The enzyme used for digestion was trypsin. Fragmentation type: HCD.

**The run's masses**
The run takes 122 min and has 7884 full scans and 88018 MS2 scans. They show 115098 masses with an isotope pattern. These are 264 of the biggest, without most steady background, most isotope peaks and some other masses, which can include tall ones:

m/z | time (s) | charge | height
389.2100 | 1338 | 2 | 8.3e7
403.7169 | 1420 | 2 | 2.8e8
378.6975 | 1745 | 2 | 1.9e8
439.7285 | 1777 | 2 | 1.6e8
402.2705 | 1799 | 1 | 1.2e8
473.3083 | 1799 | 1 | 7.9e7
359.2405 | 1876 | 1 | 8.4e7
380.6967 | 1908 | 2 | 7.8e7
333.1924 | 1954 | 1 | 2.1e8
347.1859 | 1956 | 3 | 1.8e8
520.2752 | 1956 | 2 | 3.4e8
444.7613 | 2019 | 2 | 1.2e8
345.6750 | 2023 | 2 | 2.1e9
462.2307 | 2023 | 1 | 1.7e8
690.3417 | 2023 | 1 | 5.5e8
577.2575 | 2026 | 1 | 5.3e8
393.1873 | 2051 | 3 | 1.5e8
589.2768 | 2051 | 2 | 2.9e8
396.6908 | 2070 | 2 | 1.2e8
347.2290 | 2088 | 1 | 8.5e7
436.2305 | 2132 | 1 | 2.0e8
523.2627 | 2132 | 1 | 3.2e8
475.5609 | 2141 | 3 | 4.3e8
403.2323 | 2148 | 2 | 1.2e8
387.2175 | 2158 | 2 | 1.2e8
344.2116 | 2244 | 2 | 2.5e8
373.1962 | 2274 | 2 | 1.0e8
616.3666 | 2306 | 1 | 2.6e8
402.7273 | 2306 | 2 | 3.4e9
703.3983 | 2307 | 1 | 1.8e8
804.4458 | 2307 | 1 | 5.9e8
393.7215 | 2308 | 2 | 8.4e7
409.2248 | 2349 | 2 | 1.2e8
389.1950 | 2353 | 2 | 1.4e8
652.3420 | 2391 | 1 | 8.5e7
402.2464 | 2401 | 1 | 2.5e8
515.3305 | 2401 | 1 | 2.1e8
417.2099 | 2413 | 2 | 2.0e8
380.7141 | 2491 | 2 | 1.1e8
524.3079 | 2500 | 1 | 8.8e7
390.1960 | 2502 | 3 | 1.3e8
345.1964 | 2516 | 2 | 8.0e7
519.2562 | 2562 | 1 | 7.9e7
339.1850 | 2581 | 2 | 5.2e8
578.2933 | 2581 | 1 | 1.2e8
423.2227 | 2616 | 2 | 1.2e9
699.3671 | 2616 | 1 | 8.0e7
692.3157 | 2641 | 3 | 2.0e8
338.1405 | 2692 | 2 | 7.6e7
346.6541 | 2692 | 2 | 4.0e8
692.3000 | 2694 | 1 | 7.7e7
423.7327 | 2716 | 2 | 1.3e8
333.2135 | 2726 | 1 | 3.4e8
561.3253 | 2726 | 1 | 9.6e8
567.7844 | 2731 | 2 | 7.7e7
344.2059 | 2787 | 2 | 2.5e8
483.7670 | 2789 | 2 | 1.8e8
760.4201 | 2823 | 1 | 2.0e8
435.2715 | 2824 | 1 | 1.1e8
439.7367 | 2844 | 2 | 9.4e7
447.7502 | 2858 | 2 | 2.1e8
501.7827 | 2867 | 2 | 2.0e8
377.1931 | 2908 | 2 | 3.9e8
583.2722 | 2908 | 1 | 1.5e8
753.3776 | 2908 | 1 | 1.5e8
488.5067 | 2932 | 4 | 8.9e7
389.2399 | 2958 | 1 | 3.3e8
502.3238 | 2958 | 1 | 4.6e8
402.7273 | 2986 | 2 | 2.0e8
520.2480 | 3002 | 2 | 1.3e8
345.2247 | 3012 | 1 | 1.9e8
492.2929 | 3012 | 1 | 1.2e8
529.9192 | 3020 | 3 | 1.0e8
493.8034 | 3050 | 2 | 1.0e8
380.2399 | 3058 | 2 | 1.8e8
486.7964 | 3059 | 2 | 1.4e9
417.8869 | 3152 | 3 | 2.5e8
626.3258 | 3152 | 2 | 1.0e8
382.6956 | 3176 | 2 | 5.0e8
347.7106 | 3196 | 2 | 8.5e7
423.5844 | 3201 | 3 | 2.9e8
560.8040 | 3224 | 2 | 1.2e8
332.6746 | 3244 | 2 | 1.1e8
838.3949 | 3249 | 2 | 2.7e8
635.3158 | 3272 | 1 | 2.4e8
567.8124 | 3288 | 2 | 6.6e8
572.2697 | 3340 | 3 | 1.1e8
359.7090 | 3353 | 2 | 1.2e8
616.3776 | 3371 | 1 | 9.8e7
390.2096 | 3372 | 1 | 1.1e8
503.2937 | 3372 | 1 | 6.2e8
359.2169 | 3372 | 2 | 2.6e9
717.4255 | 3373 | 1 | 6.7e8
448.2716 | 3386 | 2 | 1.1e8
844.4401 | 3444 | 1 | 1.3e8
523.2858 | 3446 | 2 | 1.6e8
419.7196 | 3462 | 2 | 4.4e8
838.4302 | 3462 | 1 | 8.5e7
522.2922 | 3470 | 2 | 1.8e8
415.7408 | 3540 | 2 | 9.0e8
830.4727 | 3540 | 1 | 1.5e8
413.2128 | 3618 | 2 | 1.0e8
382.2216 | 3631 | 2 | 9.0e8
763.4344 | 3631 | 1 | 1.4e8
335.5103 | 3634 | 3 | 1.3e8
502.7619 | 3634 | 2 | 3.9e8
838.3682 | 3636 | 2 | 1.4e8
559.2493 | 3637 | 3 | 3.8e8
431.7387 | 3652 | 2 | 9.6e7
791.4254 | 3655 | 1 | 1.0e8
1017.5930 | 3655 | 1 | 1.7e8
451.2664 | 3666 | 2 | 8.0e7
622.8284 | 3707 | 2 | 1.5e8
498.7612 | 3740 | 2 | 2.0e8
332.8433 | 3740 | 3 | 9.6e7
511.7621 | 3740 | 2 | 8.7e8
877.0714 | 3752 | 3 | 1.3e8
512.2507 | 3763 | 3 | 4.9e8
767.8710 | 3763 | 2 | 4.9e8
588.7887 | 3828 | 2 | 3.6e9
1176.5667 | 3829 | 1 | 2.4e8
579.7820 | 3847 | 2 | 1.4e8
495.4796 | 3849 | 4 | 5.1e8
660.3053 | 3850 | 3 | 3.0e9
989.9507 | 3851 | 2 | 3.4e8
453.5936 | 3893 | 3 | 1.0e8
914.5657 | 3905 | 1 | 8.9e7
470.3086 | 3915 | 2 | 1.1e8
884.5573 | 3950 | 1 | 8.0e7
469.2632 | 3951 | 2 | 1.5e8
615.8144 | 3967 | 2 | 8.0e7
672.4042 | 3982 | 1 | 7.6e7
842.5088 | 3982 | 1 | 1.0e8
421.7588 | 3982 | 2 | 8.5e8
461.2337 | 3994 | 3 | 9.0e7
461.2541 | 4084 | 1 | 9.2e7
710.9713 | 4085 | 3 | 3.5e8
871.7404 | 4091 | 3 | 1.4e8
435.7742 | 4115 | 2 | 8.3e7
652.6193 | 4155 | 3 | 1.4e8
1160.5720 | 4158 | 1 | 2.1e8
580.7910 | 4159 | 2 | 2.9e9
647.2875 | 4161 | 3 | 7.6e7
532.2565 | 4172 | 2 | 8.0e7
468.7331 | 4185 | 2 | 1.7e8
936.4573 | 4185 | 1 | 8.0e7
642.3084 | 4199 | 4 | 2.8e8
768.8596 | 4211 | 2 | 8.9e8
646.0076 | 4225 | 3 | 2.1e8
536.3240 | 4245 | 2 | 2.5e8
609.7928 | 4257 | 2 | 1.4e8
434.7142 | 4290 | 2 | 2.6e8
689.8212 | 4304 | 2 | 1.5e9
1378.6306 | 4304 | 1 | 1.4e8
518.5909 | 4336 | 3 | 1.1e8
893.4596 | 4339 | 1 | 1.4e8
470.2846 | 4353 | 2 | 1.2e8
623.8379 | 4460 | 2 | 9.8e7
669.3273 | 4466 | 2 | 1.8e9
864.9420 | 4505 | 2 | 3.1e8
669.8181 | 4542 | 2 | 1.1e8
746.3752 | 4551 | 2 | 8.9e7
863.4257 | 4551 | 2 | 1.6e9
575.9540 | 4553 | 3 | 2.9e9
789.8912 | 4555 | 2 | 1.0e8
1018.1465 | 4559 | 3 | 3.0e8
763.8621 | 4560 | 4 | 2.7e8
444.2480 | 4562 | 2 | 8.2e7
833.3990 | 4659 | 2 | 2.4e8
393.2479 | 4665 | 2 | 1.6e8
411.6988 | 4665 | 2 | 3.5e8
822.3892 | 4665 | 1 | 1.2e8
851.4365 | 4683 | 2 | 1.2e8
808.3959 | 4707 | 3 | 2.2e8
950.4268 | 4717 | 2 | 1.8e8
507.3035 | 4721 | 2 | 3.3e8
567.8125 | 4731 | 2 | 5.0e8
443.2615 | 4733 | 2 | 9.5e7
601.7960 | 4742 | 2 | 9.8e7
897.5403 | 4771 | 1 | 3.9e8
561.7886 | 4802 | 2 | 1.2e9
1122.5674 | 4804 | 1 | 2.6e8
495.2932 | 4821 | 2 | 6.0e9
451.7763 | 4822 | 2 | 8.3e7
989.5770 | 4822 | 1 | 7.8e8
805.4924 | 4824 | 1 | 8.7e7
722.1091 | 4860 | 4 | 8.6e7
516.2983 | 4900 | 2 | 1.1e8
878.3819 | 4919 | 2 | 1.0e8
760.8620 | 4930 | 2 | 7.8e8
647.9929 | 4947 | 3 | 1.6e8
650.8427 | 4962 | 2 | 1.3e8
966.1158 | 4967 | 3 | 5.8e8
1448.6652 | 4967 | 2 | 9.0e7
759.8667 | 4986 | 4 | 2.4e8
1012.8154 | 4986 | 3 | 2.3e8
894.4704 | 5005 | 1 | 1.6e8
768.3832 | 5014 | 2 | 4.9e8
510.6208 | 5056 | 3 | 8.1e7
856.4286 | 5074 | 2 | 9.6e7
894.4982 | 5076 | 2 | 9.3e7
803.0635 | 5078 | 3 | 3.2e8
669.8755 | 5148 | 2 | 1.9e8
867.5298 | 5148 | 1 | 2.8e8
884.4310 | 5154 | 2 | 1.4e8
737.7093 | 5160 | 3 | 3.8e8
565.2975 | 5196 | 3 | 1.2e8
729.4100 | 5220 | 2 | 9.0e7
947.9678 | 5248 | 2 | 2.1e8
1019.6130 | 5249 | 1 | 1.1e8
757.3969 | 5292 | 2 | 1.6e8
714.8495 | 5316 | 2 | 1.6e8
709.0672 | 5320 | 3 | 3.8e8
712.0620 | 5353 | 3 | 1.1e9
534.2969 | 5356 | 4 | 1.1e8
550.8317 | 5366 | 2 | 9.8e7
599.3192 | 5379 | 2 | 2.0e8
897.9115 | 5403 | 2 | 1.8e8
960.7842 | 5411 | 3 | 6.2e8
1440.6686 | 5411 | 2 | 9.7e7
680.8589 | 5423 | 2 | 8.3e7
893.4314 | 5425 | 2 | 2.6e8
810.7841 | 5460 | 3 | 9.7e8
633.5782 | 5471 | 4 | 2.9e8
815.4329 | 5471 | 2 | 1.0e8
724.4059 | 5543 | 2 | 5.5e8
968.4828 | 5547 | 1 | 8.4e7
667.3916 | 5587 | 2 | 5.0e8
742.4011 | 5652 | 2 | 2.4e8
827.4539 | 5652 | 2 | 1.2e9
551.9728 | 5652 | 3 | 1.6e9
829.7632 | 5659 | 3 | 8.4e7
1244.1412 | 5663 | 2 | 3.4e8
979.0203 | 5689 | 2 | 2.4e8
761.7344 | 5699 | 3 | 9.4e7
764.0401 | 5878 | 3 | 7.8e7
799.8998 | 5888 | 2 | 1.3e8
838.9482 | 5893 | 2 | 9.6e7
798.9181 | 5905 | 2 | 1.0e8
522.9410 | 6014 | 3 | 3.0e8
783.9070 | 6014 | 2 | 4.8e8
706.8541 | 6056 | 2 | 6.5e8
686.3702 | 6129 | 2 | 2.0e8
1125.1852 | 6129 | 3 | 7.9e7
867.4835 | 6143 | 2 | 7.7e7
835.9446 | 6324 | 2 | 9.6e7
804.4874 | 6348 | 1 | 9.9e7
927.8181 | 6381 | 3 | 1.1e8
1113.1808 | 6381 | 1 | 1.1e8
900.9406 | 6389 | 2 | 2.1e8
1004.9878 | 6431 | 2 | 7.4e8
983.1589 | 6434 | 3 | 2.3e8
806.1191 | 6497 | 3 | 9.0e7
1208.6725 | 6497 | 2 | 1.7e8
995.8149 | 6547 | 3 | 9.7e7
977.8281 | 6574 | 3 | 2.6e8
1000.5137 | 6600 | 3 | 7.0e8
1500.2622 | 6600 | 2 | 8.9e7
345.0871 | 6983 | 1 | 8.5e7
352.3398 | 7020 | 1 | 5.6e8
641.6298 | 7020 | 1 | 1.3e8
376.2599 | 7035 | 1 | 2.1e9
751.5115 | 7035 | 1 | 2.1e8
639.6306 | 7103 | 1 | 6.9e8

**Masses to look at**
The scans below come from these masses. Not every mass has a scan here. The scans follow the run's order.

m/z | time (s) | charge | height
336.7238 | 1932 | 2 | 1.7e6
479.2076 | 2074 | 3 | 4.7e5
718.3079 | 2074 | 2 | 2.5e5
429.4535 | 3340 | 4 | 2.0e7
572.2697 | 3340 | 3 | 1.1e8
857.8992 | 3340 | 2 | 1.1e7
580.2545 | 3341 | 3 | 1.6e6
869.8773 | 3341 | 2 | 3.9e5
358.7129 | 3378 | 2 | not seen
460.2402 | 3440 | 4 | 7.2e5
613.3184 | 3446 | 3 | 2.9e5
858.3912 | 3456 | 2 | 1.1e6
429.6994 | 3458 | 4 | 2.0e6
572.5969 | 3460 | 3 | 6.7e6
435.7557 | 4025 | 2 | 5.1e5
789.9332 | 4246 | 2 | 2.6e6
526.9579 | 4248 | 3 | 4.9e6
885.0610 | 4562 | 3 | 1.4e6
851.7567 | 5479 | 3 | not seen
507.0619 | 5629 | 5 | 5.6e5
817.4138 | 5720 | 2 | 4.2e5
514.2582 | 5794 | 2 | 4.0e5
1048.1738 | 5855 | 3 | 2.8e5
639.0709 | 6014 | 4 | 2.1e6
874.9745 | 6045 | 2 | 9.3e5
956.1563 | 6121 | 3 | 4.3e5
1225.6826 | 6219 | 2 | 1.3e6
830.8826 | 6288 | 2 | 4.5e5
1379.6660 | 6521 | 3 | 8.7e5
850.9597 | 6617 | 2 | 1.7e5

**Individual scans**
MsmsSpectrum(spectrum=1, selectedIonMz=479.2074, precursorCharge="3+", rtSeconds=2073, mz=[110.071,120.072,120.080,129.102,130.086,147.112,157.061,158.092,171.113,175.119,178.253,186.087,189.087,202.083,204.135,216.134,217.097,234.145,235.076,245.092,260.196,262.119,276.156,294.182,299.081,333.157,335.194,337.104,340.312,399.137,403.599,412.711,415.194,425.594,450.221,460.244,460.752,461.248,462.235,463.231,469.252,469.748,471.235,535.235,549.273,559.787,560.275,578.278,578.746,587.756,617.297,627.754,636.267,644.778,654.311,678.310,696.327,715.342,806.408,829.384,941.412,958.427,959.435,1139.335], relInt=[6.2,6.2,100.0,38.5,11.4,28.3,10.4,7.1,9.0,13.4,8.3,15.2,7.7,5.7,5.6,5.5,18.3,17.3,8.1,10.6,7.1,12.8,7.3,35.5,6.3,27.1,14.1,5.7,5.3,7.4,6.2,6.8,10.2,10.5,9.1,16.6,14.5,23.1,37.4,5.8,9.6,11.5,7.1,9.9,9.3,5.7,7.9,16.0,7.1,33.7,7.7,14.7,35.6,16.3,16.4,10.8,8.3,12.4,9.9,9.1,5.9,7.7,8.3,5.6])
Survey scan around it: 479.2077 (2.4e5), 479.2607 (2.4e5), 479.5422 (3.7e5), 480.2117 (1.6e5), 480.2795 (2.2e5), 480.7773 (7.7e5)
Matched peaks: 147.112 y1+ +K, 234.145 y2+ +S, 335.194 y3+ +T, 450.221 y4+ +D, 578.278 y5+ +Q, 715.342 y6+ +H, 829.384 y7+ +N, 415.194 y7++, 958.427 y8+ +E, 587.756 y10++ +SE, 644.778 y11++ +N, 262.119 b2+ +FN, 129.102 y1-H2O+, 130.086 y1-NH3+, 216.134 y2-H2O+, 217.097 y4-NH3++, 560.275 y5-H2O+, 941.412 y8-NH3+, 535.235 y9-H2O++, 578.746 y10-H2O++, 636.267 y11-NH3++, 245.092 b2-NH3+, 189.087 int TS, 202.083 int NS, 110.071 immonium H, 120.080 immonium F, 959.435 y8+ isotope
Ranking: {"FNSEENHQDTSK": "99%"}

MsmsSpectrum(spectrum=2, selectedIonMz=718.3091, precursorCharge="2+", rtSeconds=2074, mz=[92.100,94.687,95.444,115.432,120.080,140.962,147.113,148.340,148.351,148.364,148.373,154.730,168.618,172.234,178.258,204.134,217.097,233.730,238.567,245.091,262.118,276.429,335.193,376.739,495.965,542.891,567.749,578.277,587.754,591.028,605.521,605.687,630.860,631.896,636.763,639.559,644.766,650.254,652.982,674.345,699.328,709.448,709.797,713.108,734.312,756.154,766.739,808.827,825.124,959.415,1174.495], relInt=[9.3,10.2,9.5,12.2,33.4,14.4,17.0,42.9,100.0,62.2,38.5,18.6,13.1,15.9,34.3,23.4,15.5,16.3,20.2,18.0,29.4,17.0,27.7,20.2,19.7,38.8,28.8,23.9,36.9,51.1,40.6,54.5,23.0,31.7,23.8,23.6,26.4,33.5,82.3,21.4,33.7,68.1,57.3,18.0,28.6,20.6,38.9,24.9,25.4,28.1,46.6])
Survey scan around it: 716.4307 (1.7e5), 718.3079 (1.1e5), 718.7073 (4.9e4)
The same neutral mass as scan 1, at another charge and at about the same time. Shared peaks include scan 1's b2+, y1+, y3+, y5+, y10++ and y11++.
Matched peaks: 147.113 y1+ +K, 335.193 y3+ +TS, 578.277 y5+ +QD, 1174.495 y10+, 587.754 y10++, 644.766 y11++ +N, 262.118 b2+ +FN, 245.091 b2-NH3+, 709.797 precursor-NH3++, 120.080 immonium F
Ranking: {"FNSEENHQDTSK": "90%"}

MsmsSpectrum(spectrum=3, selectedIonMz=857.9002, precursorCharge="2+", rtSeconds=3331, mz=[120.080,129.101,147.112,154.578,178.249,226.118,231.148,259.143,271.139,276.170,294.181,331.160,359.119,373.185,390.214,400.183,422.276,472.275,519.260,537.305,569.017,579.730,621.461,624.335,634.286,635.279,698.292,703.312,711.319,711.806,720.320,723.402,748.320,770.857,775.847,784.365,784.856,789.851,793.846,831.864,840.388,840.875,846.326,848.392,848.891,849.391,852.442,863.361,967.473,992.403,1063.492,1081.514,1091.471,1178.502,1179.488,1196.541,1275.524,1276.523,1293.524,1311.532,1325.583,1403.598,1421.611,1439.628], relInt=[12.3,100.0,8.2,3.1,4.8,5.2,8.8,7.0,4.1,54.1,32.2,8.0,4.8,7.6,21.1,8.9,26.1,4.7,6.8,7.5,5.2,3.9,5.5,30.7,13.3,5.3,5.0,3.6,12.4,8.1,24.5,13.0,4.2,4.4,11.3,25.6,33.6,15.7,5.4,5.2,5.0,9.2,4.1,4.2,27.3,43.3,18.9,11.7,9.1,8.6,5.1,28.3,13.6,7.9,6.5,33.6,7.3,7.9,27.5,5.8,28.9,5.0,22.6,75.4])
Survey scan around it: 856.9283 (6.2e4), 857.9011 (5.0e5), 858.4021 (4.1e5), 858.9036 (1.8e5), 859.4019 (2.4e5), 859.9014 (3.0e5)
Matched peaks: 147.112 y1+ +K, 294.181 y2+ +F, 422.276 y3+ +K, 537.305 y4+ +D, 624.335 y5+ +S, 723.402 y6+ +V, 852.442 y7+ +E, 967.473 y8+ +D, 1081.514 y9+ +N, 1196.541 y10+ +D, 1325.583 y11+ +E, 1439.628 y12+ +N, 720.320 y12++, 784.365 y13++ +K, 276.170 b2+ +FK, 390.214 b3+ +N, 519.260 b4+ +E, 634.286 b5+ +D, 748.320 b6+ +N, 863.361 b7+ +D, 992.403 b8+ +E, 1091.471 b9+ +V, 1178.502 b10+ +S, 1293.524 b11+ +D, 1421.611 b12+ +K, 711.319 b12++, 784.856 b13++ +F, 129.101 y1-H2O+, 1063.492 y9-H2O+, 711.806 y12-NH3++, 259.143 b2-NH3+, 373.185 b3-NH3+, 846.326 b7-NH3+, 1275.524 b11-H2O+, 1403.598 b12-H2O+, 775.847 b13-H2O++, 848.891 precursor-H2O++, 849.391 precursor-NH3++, 331.160 int SDK, 359.119 int NED, 120.080 immonium F, 1276.523 b11-H2O+ isotope
Ranking: {"FKNEDNDEVSDKFK": "99%"}

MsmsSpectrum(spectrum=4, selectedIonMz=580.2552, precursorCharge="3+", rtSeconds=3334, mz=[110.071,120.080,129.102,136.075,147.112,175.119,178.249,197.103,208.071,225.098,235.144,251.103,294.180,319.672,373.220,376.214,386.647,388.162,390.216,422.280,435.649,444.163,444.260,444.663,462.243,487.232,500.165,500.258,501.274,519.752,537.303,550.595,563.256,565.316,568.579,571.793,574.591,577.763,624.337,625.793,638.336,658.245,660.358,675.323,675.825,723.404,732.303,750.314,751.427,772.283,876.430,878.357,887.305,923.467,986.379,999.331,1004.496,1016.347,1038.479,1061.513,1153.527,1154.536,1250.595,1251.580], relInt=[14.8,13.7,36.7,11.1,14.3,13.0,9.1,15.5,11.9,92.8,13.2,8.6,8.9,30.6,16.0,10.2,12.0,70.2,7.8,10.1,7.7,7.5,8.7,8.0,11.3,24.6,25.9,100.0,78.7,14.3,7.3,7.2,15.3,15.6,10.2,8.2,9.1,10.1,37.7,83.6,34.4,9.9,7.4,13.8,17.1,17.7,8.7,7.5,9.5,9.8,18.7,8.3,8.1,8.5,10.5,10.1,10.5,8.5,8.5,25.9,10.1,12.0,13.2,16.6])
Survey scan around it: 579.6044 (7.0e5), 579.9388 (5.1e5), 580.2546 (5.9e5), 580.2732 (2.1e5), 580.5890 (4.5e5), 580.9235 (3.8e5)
Compared with scan 3, the neutral mass is about 23.96 Da heavier. Recurring here: scan 3's b3+, y1+, y2+, y3+, y4+, y5+ and y6+. Moved by the same mass, divided by the ion's charge: that scan's b5+ to 658.245, b6+ to 772.283, b7+ to 887.305, b8+ to 1016.347, y12++ to 732.303.
Matched peaks: 147.112 y1+ +K, 294.180 y2+ +F, 422.280 y3+ +K, 537.303 y4+ +D, 624.337 y5+ +S, 723.404 y6+ +V, 732.303 y12++, 390.216 b3+ +FKN, 658.245 b5+ +E(al)D, 772.283 b6+ +N, 386.647 b6++, 887.305 b7+ +D, 444.163 b7++, 1016.347 b8+ +E, 129.102 y1-H2O+, 435.649 b7-NH3++, 999.331 b8-NH3+, 500.165 b8-NH3++, 120.080 immonium F, 444.663 b7++ isotope
Ranking: {"FKNEDNDEVSDKFK with an aluminium ion in place of three protons (+23.958 Da); the site is not settled": "90%"}

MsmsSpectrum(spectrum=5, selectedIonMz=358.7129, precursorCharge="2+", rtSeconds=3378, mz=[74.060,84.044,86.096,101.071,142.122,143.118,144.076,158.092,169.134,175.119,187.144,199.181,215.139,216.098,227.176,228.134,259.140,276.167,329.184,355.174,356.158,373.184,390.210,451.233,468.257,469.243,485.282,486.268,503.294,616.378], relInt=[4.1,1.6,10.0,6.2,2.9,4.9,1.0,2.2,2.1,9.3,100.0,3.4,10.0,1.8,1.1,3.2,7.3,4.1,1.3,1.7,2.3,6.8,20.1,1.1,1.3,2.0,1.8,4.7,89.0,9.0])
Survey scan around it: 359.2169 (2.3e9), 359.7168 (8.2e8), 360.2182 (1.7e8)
Matched peaks: nothing assigned
Ranking: no reliable match

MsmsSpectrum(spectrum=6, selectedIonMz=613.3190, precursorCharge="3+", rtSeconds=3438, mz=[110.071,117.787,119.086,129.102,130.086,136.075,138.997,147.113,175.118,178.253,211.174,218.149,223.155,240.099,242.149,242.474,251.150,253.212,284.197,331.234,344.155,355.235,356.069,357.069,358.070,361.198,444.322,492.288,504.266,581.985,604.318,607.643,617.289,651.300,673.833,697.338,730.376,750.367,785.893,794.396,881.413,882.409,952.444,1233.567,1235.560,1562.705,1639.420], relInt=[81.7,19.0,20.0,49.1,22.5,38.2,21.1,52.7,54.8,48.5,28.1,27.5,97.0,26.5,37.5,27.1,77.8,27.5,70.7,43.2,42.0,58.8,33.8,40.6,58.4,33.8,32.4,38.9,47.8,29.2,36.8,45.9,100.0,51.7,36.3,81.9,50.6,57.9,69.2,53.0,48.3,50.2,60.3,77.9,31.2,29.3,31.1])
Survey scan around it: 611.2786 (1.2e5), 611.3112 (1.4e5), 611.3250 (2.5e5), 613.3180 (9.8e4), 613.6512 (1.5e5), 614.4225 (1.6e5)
Matched peaks: 175.118 y1+ +R, 697.338 y6+, 1233.567 y11+, 617.289 y11++, 673.833 y12++ +L, 730.376 y13++ +L, 794.396 y14++ +Q, 251.150 b2+ +HL, 492.288 b4+ +QL, 785.893 y14-NH3++, 361.198 b3-H2O+, 223.155 a2+, 607.643 precursor-NH3+++, 242.149 int LQ, 355.235 int LQL, 110.071 immonium H
Ranking: {"HLQLLPSSHQGHDVNR": "90%"}

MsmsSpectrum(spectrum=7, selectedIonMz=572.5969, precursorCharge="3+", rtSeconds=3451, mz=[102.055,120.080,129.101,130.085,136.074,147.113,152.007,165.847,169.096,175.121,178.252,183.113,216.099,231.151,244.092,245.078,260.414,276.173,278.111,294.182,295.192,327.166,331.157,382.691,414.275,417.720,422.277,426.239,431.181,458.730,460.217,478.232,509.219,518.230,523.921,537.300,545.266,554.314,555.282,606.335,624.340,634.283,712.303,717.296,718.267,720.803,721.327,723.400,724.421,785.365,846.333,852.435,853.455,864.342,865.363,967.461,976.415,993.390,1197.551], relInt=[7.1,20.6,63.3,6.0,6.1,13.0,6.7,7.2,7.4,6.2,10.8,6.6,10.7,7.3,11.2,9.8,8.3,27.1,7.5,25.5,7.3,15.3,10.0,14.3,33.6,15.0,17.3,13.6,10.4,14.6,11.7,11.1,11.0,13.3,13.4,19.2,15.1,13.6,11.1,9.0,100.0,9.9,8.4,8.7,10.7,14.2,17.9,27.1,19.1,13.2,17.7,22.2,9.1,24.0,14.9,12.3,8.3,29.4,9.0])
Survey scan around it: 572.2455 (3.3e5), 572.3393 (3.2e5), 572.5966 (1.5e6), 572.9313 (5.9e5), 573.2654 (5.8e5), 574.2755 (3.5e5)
Against scan 3, the neutral mass is about 0.98 Da heavier. Shared peaks include scan 3's y1+, y2+, y3+, y4+, y5+, y6+, y7+ and y8+. Shifted by that mass, divided by the ion's charge: scan 3's b7+ to 864.342, b8+ to 993.390, y12++ to 720.803.
Matched peaks: 147.113 y1+ +K, 294.182 y2+ +F, 422.277 y3+ +K, 537.300 y4+ +D, 624.340 y5+ +S, 723.400 y6+ +V, 852.435 y7+ +E, 967.461 y8+ +D, 1197.551 y10+ +DN(deam), 720.803 y12++ +NE, 276.173 b2+ +FK, 634.283 b5+ +NED, 864.342 b7+ +N(deam)D, 993.390 b8+ +E, 129.101 y1-H2O+, 130.085 y1-NH3+, 606.335 y5-H2O+, 417.720 y7-H2O++, 712.303 y12-NH3++, 846.333 b7-H2O+, 216.099 int NE-CO, 244.092 int NE, 245.078 int ED, 478.232 int SDKF, 102.055 immonium E, 120.080 immonium F
Ranking: {"FKNEDN(deam)DEVSDKFK": "90%", "FKN(deam)EDNDEVSDKFK": "5%"}

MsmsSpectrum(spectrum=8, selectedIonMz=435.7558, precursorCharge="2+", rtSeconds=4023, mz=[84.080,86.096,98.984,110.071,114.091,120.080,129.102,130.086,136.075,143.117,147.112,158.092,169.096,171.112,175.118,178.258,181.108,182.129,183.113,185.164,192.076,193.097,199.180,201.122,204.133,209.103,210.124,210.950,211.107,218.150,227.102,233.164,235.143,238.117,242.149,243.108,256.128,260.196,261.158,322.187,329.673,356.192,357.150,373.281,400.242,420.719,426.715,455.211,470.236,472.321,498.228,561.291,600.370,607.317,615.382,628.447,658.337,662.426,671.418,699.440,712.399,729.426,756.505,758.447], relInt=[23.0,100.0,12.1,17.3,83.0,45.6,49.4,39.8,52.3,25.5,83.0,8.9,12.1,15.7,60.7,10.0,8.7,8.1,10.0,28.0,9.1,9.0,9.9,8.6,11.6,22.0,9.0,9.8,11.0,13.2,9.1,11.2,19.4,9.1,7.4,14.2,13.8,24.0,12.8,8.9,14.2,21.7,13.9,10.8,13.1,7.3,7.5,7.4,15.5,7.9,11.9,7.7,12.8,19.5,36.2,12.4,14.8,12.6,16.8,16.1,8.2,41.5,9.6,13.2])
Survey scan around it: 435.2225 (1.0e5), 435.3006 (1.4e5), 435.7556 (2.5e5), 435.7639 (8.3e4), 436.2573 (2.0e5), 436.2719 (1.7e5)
Matched peaks: 147.112 y1+ +K, 260.196 y2+ +I, 373.281 y3+ +L, 615.382 y5+ +NQ, 729.426 y6+ +N, 256.128 b2+ +(ac)-VN, 498.228 b4+ +NQ, 129.102 y1-H2O+, 130.086 y1-NH3+, 712.399 y6-NH3+, 238.117 b2-H2O+, 114.091 a1+, 470.236 a4+, 356.192 int NQL, 357.150 int NNQ, 84.080 immonium K-NH3, 86.096 immonium L/I
Ranking: {"(ac)-VNNQLIK": "80%", "something else": "20%"}

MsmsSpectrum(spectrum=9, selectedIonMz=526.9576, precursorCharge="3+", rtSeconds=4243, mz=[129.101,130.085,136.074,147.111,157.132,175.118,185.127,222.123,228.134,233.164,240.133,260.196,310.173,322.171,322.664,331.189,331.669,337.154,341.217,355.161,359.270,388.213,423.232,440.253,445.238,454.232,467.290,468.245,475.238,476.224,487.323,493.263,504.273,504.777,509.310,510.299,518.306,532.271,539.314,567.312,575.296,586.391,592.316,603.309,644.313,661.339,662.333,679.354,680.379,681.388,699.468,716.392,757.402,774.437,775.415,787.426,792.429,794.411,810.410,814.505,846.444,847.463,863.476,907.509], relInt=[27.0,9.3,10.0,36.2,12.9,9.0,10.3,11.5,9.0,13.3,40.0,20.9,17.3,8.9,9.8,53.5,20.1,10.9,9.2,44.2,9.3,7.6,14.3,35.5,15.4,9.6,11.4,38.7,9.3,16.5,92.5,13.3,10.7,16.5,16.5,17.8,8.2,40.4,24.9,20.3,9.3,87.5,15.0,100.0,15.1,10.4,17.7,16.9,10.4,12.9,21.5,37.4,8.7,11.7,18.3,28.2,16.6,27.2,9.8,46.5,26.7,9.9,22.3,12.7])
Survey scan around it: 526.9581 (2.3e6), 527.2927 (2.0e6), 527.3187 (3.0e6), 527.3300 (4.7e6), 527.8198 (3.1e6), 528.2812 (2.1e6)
Matched peaks: 147.111 y1+ +K, 445.238 y4+ +NPS, 532.271 y5+ +S, 603.309 y6+ +A, 716.392 y7+ +I, 787.426 y8+ +A, 592.316 b5+, 679.354 b6+ +S, 792.429 b7+ +I, 863.476 b8+ +A, 129.101 y1-H2O+, 130.085 y1-NH3+, 475.238 b4-H2O+, 476.224 b4-NH3+, 575.296 b5-NH3+, 661.339 b6-H2O+, 662.333 b6-NH3+, 331.669 b6-NH3++, 775.415 b7-NH3+, 388.213 b7-NH3++, 846.444 b8-NH3+, 423.232 b8-H2O++
Ranking: {"QNLHVSIAIASNPSK": "99%"}

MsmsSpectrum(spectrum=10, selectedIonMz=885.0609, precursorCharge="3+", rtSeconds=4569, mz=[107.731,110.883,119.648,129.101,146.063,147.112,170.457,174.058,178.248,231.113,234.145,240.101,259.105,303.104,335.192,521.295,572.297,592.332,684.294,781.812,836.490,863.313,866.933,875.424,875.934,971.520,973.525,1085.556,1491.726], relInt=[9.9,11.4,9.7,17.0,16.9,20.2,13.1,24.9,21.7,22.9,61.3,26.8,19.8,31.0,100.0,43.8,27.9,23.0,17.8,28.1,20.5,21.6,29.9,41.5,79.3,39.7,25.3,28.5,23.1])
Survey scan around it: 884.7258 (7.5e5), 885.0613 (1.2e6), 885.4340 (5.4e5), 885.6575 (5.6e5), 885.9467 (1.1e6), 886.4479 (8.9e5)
Matched peaks: nothing assigned
Ranking: no peptide assigned

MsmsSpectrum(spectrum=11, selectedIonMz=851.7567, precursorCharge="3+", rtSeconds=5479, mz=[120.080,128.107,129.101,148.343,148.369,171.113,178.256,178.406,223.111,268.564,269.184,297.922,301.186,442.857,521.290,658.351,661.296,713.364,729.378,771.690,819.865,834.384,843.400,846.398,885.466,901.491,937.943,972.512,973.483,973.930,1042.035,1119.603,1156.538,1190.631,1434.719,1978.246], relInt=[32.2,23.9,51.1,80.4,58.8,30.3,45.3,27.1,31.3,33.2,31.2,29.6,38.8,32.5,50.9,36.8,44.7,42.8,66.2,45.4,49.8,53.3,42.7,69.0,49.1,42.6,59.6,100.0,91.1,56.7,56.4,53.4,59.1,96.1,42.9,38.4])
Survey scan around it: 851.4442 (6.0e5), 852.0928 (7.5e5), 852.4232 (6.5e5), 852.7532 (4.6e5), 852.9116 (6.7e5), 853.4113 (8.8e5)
Matched peaks: 521.290 y5+, 658.351 y6+ +H, 729.378 y7+ +A, 885.466 y9+ +GV, 972.512 y10+ +S, 973.483 y18++, 1042.035 y19++ +H, 1156.538 y21++ +DN, 1434.719 b12+, 120.080 immonium F
Ranking: {"LKDNHATYQLDLFSGVAHGFAAR with a sodium ion in place of a proton (+21.982 Da); the site is not settled": "40%", "something else": "60%"}

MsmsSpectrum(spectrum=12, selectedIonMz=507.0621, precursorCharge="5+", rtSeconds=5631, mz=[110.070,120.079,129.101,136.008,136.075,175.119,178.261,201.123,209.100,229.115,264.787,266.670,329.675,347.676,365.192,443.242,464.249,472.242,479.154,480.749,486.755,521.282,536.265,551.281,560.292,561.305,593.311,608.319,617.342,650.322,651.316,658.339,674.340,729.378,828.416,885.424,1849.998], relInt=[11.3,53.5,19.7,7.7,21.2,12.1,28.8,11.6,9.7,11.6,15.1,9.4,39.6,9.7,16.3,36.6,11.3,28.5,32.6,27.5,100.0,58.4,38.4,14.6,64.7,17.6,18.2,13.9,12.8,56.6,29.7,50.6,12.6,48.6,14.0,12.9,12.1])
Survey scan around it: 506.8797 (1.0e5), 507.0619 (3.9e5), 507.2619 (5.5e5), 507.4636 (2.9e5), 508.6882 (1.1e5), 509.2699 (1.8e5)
Matched peaks: 175.119 y1+ +R, 521.282 y5+, 658.339 y6+ +H, 329.675 y6++, 729.378 y7+ +A, 365.192 y7++, 443.242 y9++ +GV, 486.755 y10++ +S, 560.292 y11++ +F, 674.340 y13++ +DL, 608.319 b5+, 472.242 b8++ +ATY, 536.265 b9++ +Q, 650.322 b11++ +LD, 551.281 y11-H2O++, 110.070 immonium H, 120.079 immonium F, 136.075 immonium Y
Ranking: {"LKDNHATYQLDLFSGVAHGFAAR": "99%"}

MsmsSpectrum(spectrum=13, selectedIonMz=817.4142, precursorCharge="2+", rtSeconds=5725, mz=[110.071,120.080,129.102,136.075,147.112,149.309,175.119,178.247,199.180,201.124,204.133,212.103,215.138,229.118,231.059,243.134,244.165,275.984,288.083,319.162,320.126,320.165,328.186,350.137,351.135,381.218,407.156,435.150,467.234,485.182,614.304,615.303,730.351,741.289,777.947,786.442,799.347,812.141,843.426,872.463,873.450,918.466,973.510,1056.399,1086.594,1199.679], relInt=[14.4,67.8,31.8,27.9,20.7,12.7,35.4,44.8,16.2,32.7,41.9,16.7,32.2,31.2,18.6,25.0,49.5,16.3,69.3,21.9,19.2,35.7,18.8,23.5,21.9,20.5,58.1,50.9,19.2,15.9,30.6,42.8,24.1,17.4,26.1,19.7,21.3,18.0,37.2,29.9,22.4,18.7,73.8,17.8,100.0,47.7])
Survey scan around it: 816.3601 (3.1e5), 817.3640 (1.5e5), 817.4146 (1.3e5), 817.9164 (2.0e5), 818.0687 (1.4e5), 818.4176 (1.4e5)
Matched peaks: 147.112 y1+ +K, 244.165 y2+ +P, 872.463 y7+, 973.510 y8+ +T, 1086.594 y9+ +L, 1199.679 y10+ +I, 231.059 b2+ +DD, 288.083 b3+ +G, 435.150 b4+ +F, 129.102 y1-H2O+, 407.156 a4+, 215.138 int LT, 320.126 int DGF, 110.071 immonium H, 120.080 immonium F, 136.075 immonium Y
Ranking: {"DDGFILTSYLQHPK": "99%"}

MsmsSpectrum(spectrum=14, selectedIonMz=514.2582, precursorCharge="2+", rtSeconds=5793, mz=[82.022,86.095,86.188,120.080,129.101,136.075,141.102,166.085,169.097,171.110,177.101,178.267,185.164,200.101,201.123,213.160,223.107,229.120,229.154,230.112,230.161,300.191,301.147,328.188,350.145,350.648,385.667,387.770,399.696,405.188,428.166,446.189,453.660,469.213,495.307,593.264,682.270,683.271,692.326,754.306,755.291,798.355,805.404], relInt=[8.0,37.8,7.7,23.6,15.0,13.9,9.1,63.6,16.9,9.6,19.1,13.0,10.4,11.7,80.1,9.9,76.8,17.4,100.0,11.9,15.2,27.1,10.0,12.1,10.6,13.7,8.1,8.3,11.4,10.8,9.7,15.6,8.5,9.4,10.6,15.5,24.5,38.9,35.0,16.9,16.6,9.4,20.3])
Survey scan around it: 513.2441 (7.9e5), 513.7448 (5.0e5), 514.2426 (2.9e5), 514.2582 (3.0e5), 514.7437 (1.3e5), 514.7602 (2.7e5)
Matched peaks: 166.085 y1+ +F, 223.107 y2+ +G, 446.189 b4+, 593.264 b5+ +F, 692.326 b6+ +V, 805.404 b7+ +I, 86.095 immonium L/I, 120.080 immonium F
Ranking: {"SDKDFVIGF": "99%"}

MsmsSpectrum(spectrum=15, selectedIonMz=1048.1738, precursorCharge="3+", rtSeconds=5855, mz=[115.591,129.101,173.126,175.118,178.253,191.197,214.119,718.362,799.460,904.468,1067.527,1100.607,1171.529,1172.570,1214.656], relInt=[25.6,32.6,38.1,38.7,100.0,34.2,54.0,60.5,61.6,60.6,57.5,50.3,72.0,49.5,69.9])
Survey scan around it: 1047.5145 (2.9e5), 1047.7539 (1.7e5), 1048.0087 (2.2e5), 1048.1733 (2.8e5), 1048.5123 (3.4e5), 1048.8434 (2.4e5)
Matched peaks: 718.362 y7+, 904.468 y9+ +SV, 1067.527 y10+ +Y, 1171.529 b10+, 129.101 y1-H2O+, 173.126 a2+
Ranking: {"SLPPTHPDYYPTTQELSFYSVAQDAVSK with an M+1 precursor": "60%", "something else": "40%"}

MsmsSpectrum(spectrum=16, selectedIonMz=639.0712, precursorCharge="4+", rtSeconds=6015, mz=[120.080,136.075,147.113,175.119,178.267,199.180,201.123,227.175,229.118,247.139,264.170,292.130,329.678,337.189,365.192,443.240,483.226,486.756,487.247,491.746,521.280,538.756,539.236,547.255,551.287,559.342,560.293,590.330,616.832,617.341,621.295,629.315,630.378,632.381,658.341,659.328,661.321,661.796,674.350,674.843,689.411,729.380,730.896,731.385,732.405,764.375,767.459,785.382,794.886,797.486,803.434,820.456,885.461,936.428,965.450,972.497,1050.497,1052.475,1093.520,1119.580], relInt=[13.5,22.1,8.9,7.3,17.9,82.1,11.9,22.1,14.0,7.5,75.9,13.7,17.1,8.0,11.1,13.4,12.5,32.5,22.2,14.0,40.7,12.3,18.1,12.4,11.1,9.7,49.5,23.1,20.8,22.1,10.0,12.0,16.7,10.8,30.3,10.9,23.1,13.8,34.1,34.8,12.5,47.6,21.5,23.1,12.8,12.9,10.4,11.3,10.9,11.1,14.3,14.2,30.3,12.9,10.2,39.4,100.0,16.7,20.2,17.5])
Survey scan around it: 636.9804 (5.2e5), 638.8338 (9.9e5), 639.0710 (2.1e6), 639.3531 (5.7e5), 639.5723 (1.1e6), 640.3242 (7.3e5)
Compared with scan 12, this peptide measures about 21.98 Da heavier. Shared peaks include scan 12's y6+, y6++, y7+, y7++, y9++, y10++, y11++ and y13++. Shifted by that mass, divided by the ion's charge: scan 12's b8++ to 483.226, b9++ to 547.255, b11++ to 661.321.
Matched peaks: 175.119 y1+ +R, 521.280 y5+, 658.341 y6+ +H, 329.678 y6++, 729.380 y7+ +A, 365.192 y7++, 885.461 y9+ +GV, 443.240 y9++, 972.497 y10+ +S, 486.756 y10++, 1119.580 y11+ +F, 560.293 y11++, 616.832 y12++ +L, 674.350 y13++ +D, 730.896 y14++ +L, 965.450 b8+, 483.226 b8++, 1093.520 b9+ +Q, 547.255 b9++, 661.321 b11++ +LD, 551.287 y11-H2O++, 201.123 int LD-CO, 229.118 int LD, 292.130 int YQ, 120.080 immonium F, 136.075 immonium Y
Ranking: {"LKDNHATYQLDLFSGVAHGFAAR, carrying a sodium ion in place of a proton (+21.982 Da) at an undetermined site": "90%"}

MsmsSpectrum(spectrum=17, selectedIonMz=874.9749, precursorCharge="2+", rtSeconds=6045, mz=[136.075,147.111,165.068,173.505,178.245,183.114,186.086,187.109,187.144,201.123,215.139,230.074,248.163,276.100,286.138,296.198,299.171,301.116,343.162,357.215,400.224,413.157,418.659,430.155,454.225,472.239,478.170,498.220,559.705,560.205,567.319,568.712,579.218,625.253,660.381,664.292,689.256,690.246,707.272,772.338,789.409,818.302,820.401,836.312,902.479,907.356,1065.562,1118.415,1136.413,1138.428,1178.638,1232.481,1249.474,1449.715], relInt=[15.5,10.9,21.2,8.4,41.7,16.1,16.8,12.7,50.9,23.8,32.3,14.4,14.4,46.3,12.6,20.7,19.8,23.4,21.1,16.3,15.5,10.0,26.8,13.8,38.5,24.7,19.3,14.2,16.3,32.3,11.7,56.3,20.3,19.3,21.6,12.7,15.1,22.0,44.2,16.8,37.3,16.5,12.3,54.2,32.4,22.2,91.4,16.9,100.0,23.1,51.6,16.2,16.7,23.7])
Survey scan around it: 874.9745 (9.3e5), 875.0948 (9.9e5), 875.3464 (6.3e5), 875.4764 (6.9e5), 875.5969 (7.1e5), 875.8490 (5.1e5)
Matched peaks: 147.111 y1+ +K, 789.409 y8+, 902.479 y9+ +I, 1065.562 y10+ +Y, 1178.638 y11+ +I, 187.109 b2+ +VS, 357.215 b4+ +IG, 472.239 b5+ +D, 454.225 b5-H2O+, 286.138 int IGD, 136.075 immonium Y
Ranking: {"VSIGDVIYIEANTGAVK": "99%"}

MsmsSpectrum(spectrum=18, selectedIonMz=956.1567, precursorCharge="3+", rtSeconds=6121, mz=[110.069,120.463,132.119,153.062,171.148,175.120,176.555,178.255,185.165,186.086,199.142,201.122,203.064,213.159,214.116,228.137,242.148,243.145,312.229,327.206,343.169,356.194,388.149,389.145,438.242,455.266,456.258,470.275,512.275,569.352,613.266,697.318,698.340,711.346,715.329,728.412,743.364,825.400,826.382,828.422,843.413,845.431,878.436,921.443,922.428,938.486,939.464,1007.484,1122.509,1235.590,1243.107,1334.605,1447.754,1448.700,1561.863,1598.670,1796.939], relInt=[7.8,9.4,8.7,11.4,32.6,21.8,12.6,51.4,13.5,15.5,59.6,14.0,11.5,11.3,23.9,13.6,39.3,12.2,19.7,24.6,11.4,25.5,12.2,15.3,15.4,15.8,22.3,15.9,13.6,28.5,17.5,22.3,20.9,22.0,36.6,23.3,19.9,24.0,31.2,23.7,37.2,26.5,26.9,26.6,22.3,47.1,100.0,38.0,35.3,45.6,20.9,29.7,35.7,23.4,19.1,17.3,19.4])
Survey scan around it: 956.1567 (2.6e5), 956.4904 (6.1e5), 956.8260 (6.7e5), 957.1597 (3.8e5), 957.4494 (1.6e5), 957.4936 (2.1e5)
Matched peaks: 175.120 y1+ +R, 878.436 y7+, 1007.484 y8+ +E, 1122.509 y9+ +D, 1235.590 y10+ +L, 1447.754 y12+ +LV, 199.142 b2+ +VV, 312.229 b3+ +I, 171.148 a2+, 110.069 immonium H
Ranking: {"VVIAGAM(ox)WNNPHLLVLDEPTNYLDR": "90%"}

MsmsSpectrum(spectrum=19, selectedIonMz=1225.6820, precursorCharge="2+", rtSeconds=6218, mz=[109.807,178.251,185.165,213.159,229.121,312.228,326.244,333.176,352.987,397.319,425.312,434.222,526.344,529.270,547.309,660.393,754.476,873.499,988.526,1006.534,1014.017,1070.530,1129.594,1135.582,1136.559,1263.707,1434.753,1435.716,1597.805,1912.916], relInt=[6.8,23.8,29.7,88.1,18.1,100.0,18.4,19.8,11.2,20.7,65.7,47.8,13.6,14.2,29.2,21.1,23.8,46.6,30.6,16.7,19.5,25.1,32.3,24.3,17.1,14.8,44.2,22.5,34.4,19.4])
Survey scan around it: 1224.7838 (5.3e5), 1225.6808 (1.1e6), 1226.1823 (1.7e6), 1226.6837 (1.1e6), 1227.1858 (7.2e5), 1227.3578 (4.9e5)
Matched peaks: 333.176 y3+ +ADK, 434.222 y4+ +T, 547.309 y5+ +L, 660.393 y6+ +L, 873.499 y8+ +NV, 988.526 y9+ +N(deam), 1135.582 y10+ +F, 1263.707 y11+ +K, 1434.753 y13+ +GN, 1597.805 y14+ +Y, 213.159 b2+ +VI, 312.228 b3+ +V, 425.312 b4+ +I, 754.476 b7+ +LTD, 185.165 a2+, 397.319 a4+, 326.244 int IVI
Ranking: {"VIVILTDVYGNKFN(deam)NVLLTADK": "95%"}

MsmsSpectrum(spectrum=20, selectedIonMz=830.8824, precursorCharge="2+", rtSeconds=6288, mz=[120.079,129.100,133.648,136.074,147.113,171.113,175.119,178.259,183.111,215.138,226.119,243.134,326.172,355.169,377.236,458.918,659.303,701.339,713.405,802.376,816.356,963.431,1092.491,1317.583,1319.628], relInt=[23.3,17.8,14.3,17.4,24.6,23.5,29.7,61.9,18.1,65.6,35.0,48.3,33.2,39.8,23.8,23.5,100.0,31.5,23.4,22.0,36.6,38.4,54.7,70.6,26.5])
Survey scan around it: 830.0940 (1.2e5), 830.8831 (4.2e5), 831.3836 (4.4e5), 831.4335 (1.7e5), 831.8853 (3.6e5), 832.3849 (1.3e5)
Matched peaks: 147.113 y1+ +K, 701.339 y5+, 816.356 y6+ +D, 963.431 y7+ +F, 1092.491 y8+ +E, 1317.583 y10+ +PQ, 659.303 y10++, 243.134 b2+ +EL, 326.172 b3-H2O+, 215.138 a2+, 226.119 int PQ, 120.079 immonium F
Ranking: {"ELTPQEFDFMFEK": "99%"}

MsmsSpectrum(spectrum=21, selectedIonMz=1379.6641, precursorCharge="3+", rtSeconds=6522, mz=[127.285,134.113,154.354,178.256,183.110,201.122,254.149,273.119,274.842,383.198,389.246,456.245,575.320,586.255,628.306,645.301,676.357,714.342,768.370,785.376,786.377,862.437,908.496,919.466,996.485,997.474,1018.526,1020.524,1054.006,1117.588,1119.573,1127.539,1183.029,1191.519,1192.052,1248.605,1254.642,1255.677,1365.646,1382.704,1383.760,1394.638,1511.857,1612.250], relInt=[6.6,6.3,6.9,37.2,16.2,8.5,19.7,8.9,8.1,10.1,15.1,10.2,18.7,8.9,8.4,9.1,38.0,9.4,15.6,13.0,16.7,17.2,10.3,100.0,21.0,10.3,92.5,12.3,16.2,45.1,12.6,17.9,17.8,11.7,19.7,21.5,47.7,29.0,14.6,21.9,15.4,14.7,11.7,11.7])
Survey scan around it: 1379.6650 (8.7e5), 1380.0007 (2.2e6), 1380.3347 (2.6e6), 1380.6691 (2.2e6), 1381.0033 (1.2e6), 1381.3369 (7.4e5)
Matched peaks: 389.246 y3+ +ITR, 575.320 y5+ +GE, 676.357 y6+ +T, 862.437 y7+ +W, 919.466 y8+ +G, 1018.526 y9+ +V, 1117.588 y10+ +V, 1254.642 y11+ +H, 1382.704 y12+ +Q, 996.485 y17++, 1054.006 y18++ +D, 1127.539 y19++ +F, 201.122 b2+ +IS, 1183.029 y20-NH3++, 183.110 b2-H2O+, 254.149 b3-H2O+, 456.245 b5-H2O+, 628.306 b7-NH3+, 714.342 b8-H2O+, 785.376 b9-H2O+, 786.377 b9-NH3+, 273.119 int TGN
Ranking: {"ISATTGNSALFSSLEYLQFDSTEYEQHVVGWTGEITR": "90%"}

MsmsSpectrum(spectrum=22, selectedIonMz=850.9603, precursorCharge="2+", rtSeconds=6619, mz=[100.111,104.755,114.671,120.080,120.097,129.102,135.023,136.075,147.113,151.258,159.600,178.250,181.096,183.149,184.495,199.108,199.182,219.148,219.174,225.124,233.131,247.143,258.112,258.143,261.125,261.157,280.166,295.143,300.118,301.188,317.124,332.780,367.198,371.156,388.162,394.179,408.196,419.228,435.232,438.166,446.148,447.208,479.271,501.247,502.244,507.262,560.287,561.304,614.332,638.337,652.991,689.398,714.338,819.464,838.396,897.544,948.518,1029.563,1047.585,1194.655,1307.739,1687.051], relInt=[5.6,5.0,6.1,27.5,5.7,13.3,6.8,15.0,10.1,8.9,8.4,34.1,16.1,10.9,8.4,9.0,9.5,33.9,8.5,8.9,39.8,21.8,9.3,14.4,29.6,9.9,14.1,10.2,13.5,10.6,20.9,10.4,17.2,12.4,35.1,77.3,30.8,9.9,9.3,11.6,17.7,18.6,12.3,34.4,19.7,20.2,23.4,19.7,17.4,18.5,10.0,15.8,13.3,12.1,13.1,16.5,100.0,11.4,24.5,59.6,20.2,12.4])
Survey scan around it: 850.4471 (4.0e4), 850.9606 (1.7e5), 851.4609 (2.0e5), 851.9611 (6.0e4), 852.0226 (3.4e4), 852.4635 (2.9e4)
Matched peaks: 147.113 y1+ +K, 948.518 y7+, 1047.585 y8+ +V, 1194.655 y9+ +F, 1307.739 y10+ +I, 247.143 b2+ +FV, 394.179 b3+ +M(ox), 507.262 b4+ +I, 129.102 y1-H2O+, 258.143 y2-H2O+, 689.398 b6-CH4SO+, 219.148 a2+, 479.271 a4+, 408.196 int M(ox)IF, 560.287 int PYWL, 120.080 immonium F, 136.075 immonium Y
Ranking: {"FVM(ox)IFVPYWLLEK": "99%"}

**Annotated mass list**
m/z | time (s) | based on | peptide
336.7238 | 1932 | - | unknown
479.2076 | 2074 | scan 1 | FNSEENHQDTSK
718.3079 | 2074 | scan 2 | FNSEENHQDTSK
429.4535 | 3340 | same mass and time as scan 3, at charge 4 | FKNEDNDEVSDKFK
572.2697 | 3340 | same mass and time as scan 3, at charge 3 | FKNEDNDEVSDKFK
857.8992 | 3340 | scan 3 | FKNEDNDEVSDKFK
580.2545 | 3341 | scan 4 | FKNEDNDEVSDKFK, carrying an aluminium ion in place of three protons (+23.958 Da) at an undetermined site
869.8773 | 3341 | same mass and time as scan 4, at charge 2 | FKNEDNDEVSDKFK with an aluminium ion in place of three protons (+23.958 Da); the site is not settled
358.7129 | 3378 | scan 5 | unknown
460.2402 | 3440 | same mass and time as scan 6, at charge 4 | HLQLLPSSHQGHDVNR
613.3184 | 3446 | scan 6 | HLQLLPSSHQGHDVNR
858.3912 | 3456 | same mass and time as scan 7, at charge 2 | FKNEDN(deam)DEVSDKFK (site uncertain)
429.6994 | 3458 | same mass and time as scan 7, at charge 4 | FKNEDN(deam)DEVSDKFK (site uncertain)
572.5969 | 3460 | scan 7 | FKNEDN(deam)DEVSDKFK (site uncertain)
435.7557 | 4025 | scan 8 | (ac)-VNNQLIK (uncertain)
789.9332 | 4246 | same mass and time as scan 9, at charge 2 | QNLHVSIAIASNPSK
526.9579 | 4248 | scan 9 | QNLHVSIAIASNPSK
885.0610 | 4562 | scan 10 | unknown
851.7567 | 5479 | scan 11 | LKDNHATYQLDLFSGVAHGFAAR, carrying a sodium ion in place of a proton (+21.982 Da) at an undetermined site (only a guess)
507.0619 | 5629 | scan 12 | LKDNHATYQLDLFSGVAHGFAAR
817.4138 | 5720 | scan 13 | DDGFILTSYLQHPK
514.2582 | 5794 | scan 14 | SDKDFVIGF
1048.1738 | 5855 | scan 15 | SLPPTHPDYYPTTQELSFYSVAQDAVSK with an M+1 precursor (uncertain)
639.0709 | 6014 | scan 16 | LKDNHATYQLDLFSGVAHGFAAR with a sodium ion in place of a proton (+21.982 Da); the site is not settled
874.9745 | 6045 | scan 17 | VSIGDVIYIEANTGAVK
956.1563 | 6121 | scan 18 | VVIAGAM(ox)WNNPHLLVLDEPTNYLDR
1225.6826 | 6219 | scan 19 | VIVILTDVYGNKFN(deam)NVLLTADK
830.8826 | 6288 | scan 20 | ELTPQEFDFMFEK
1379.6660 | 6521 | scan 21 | ISATTGNSALFSSLEYLQFDSTEYEQHVVGWTGEITR
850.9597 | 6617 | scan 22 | FVM(ox)IFVPYWLLEK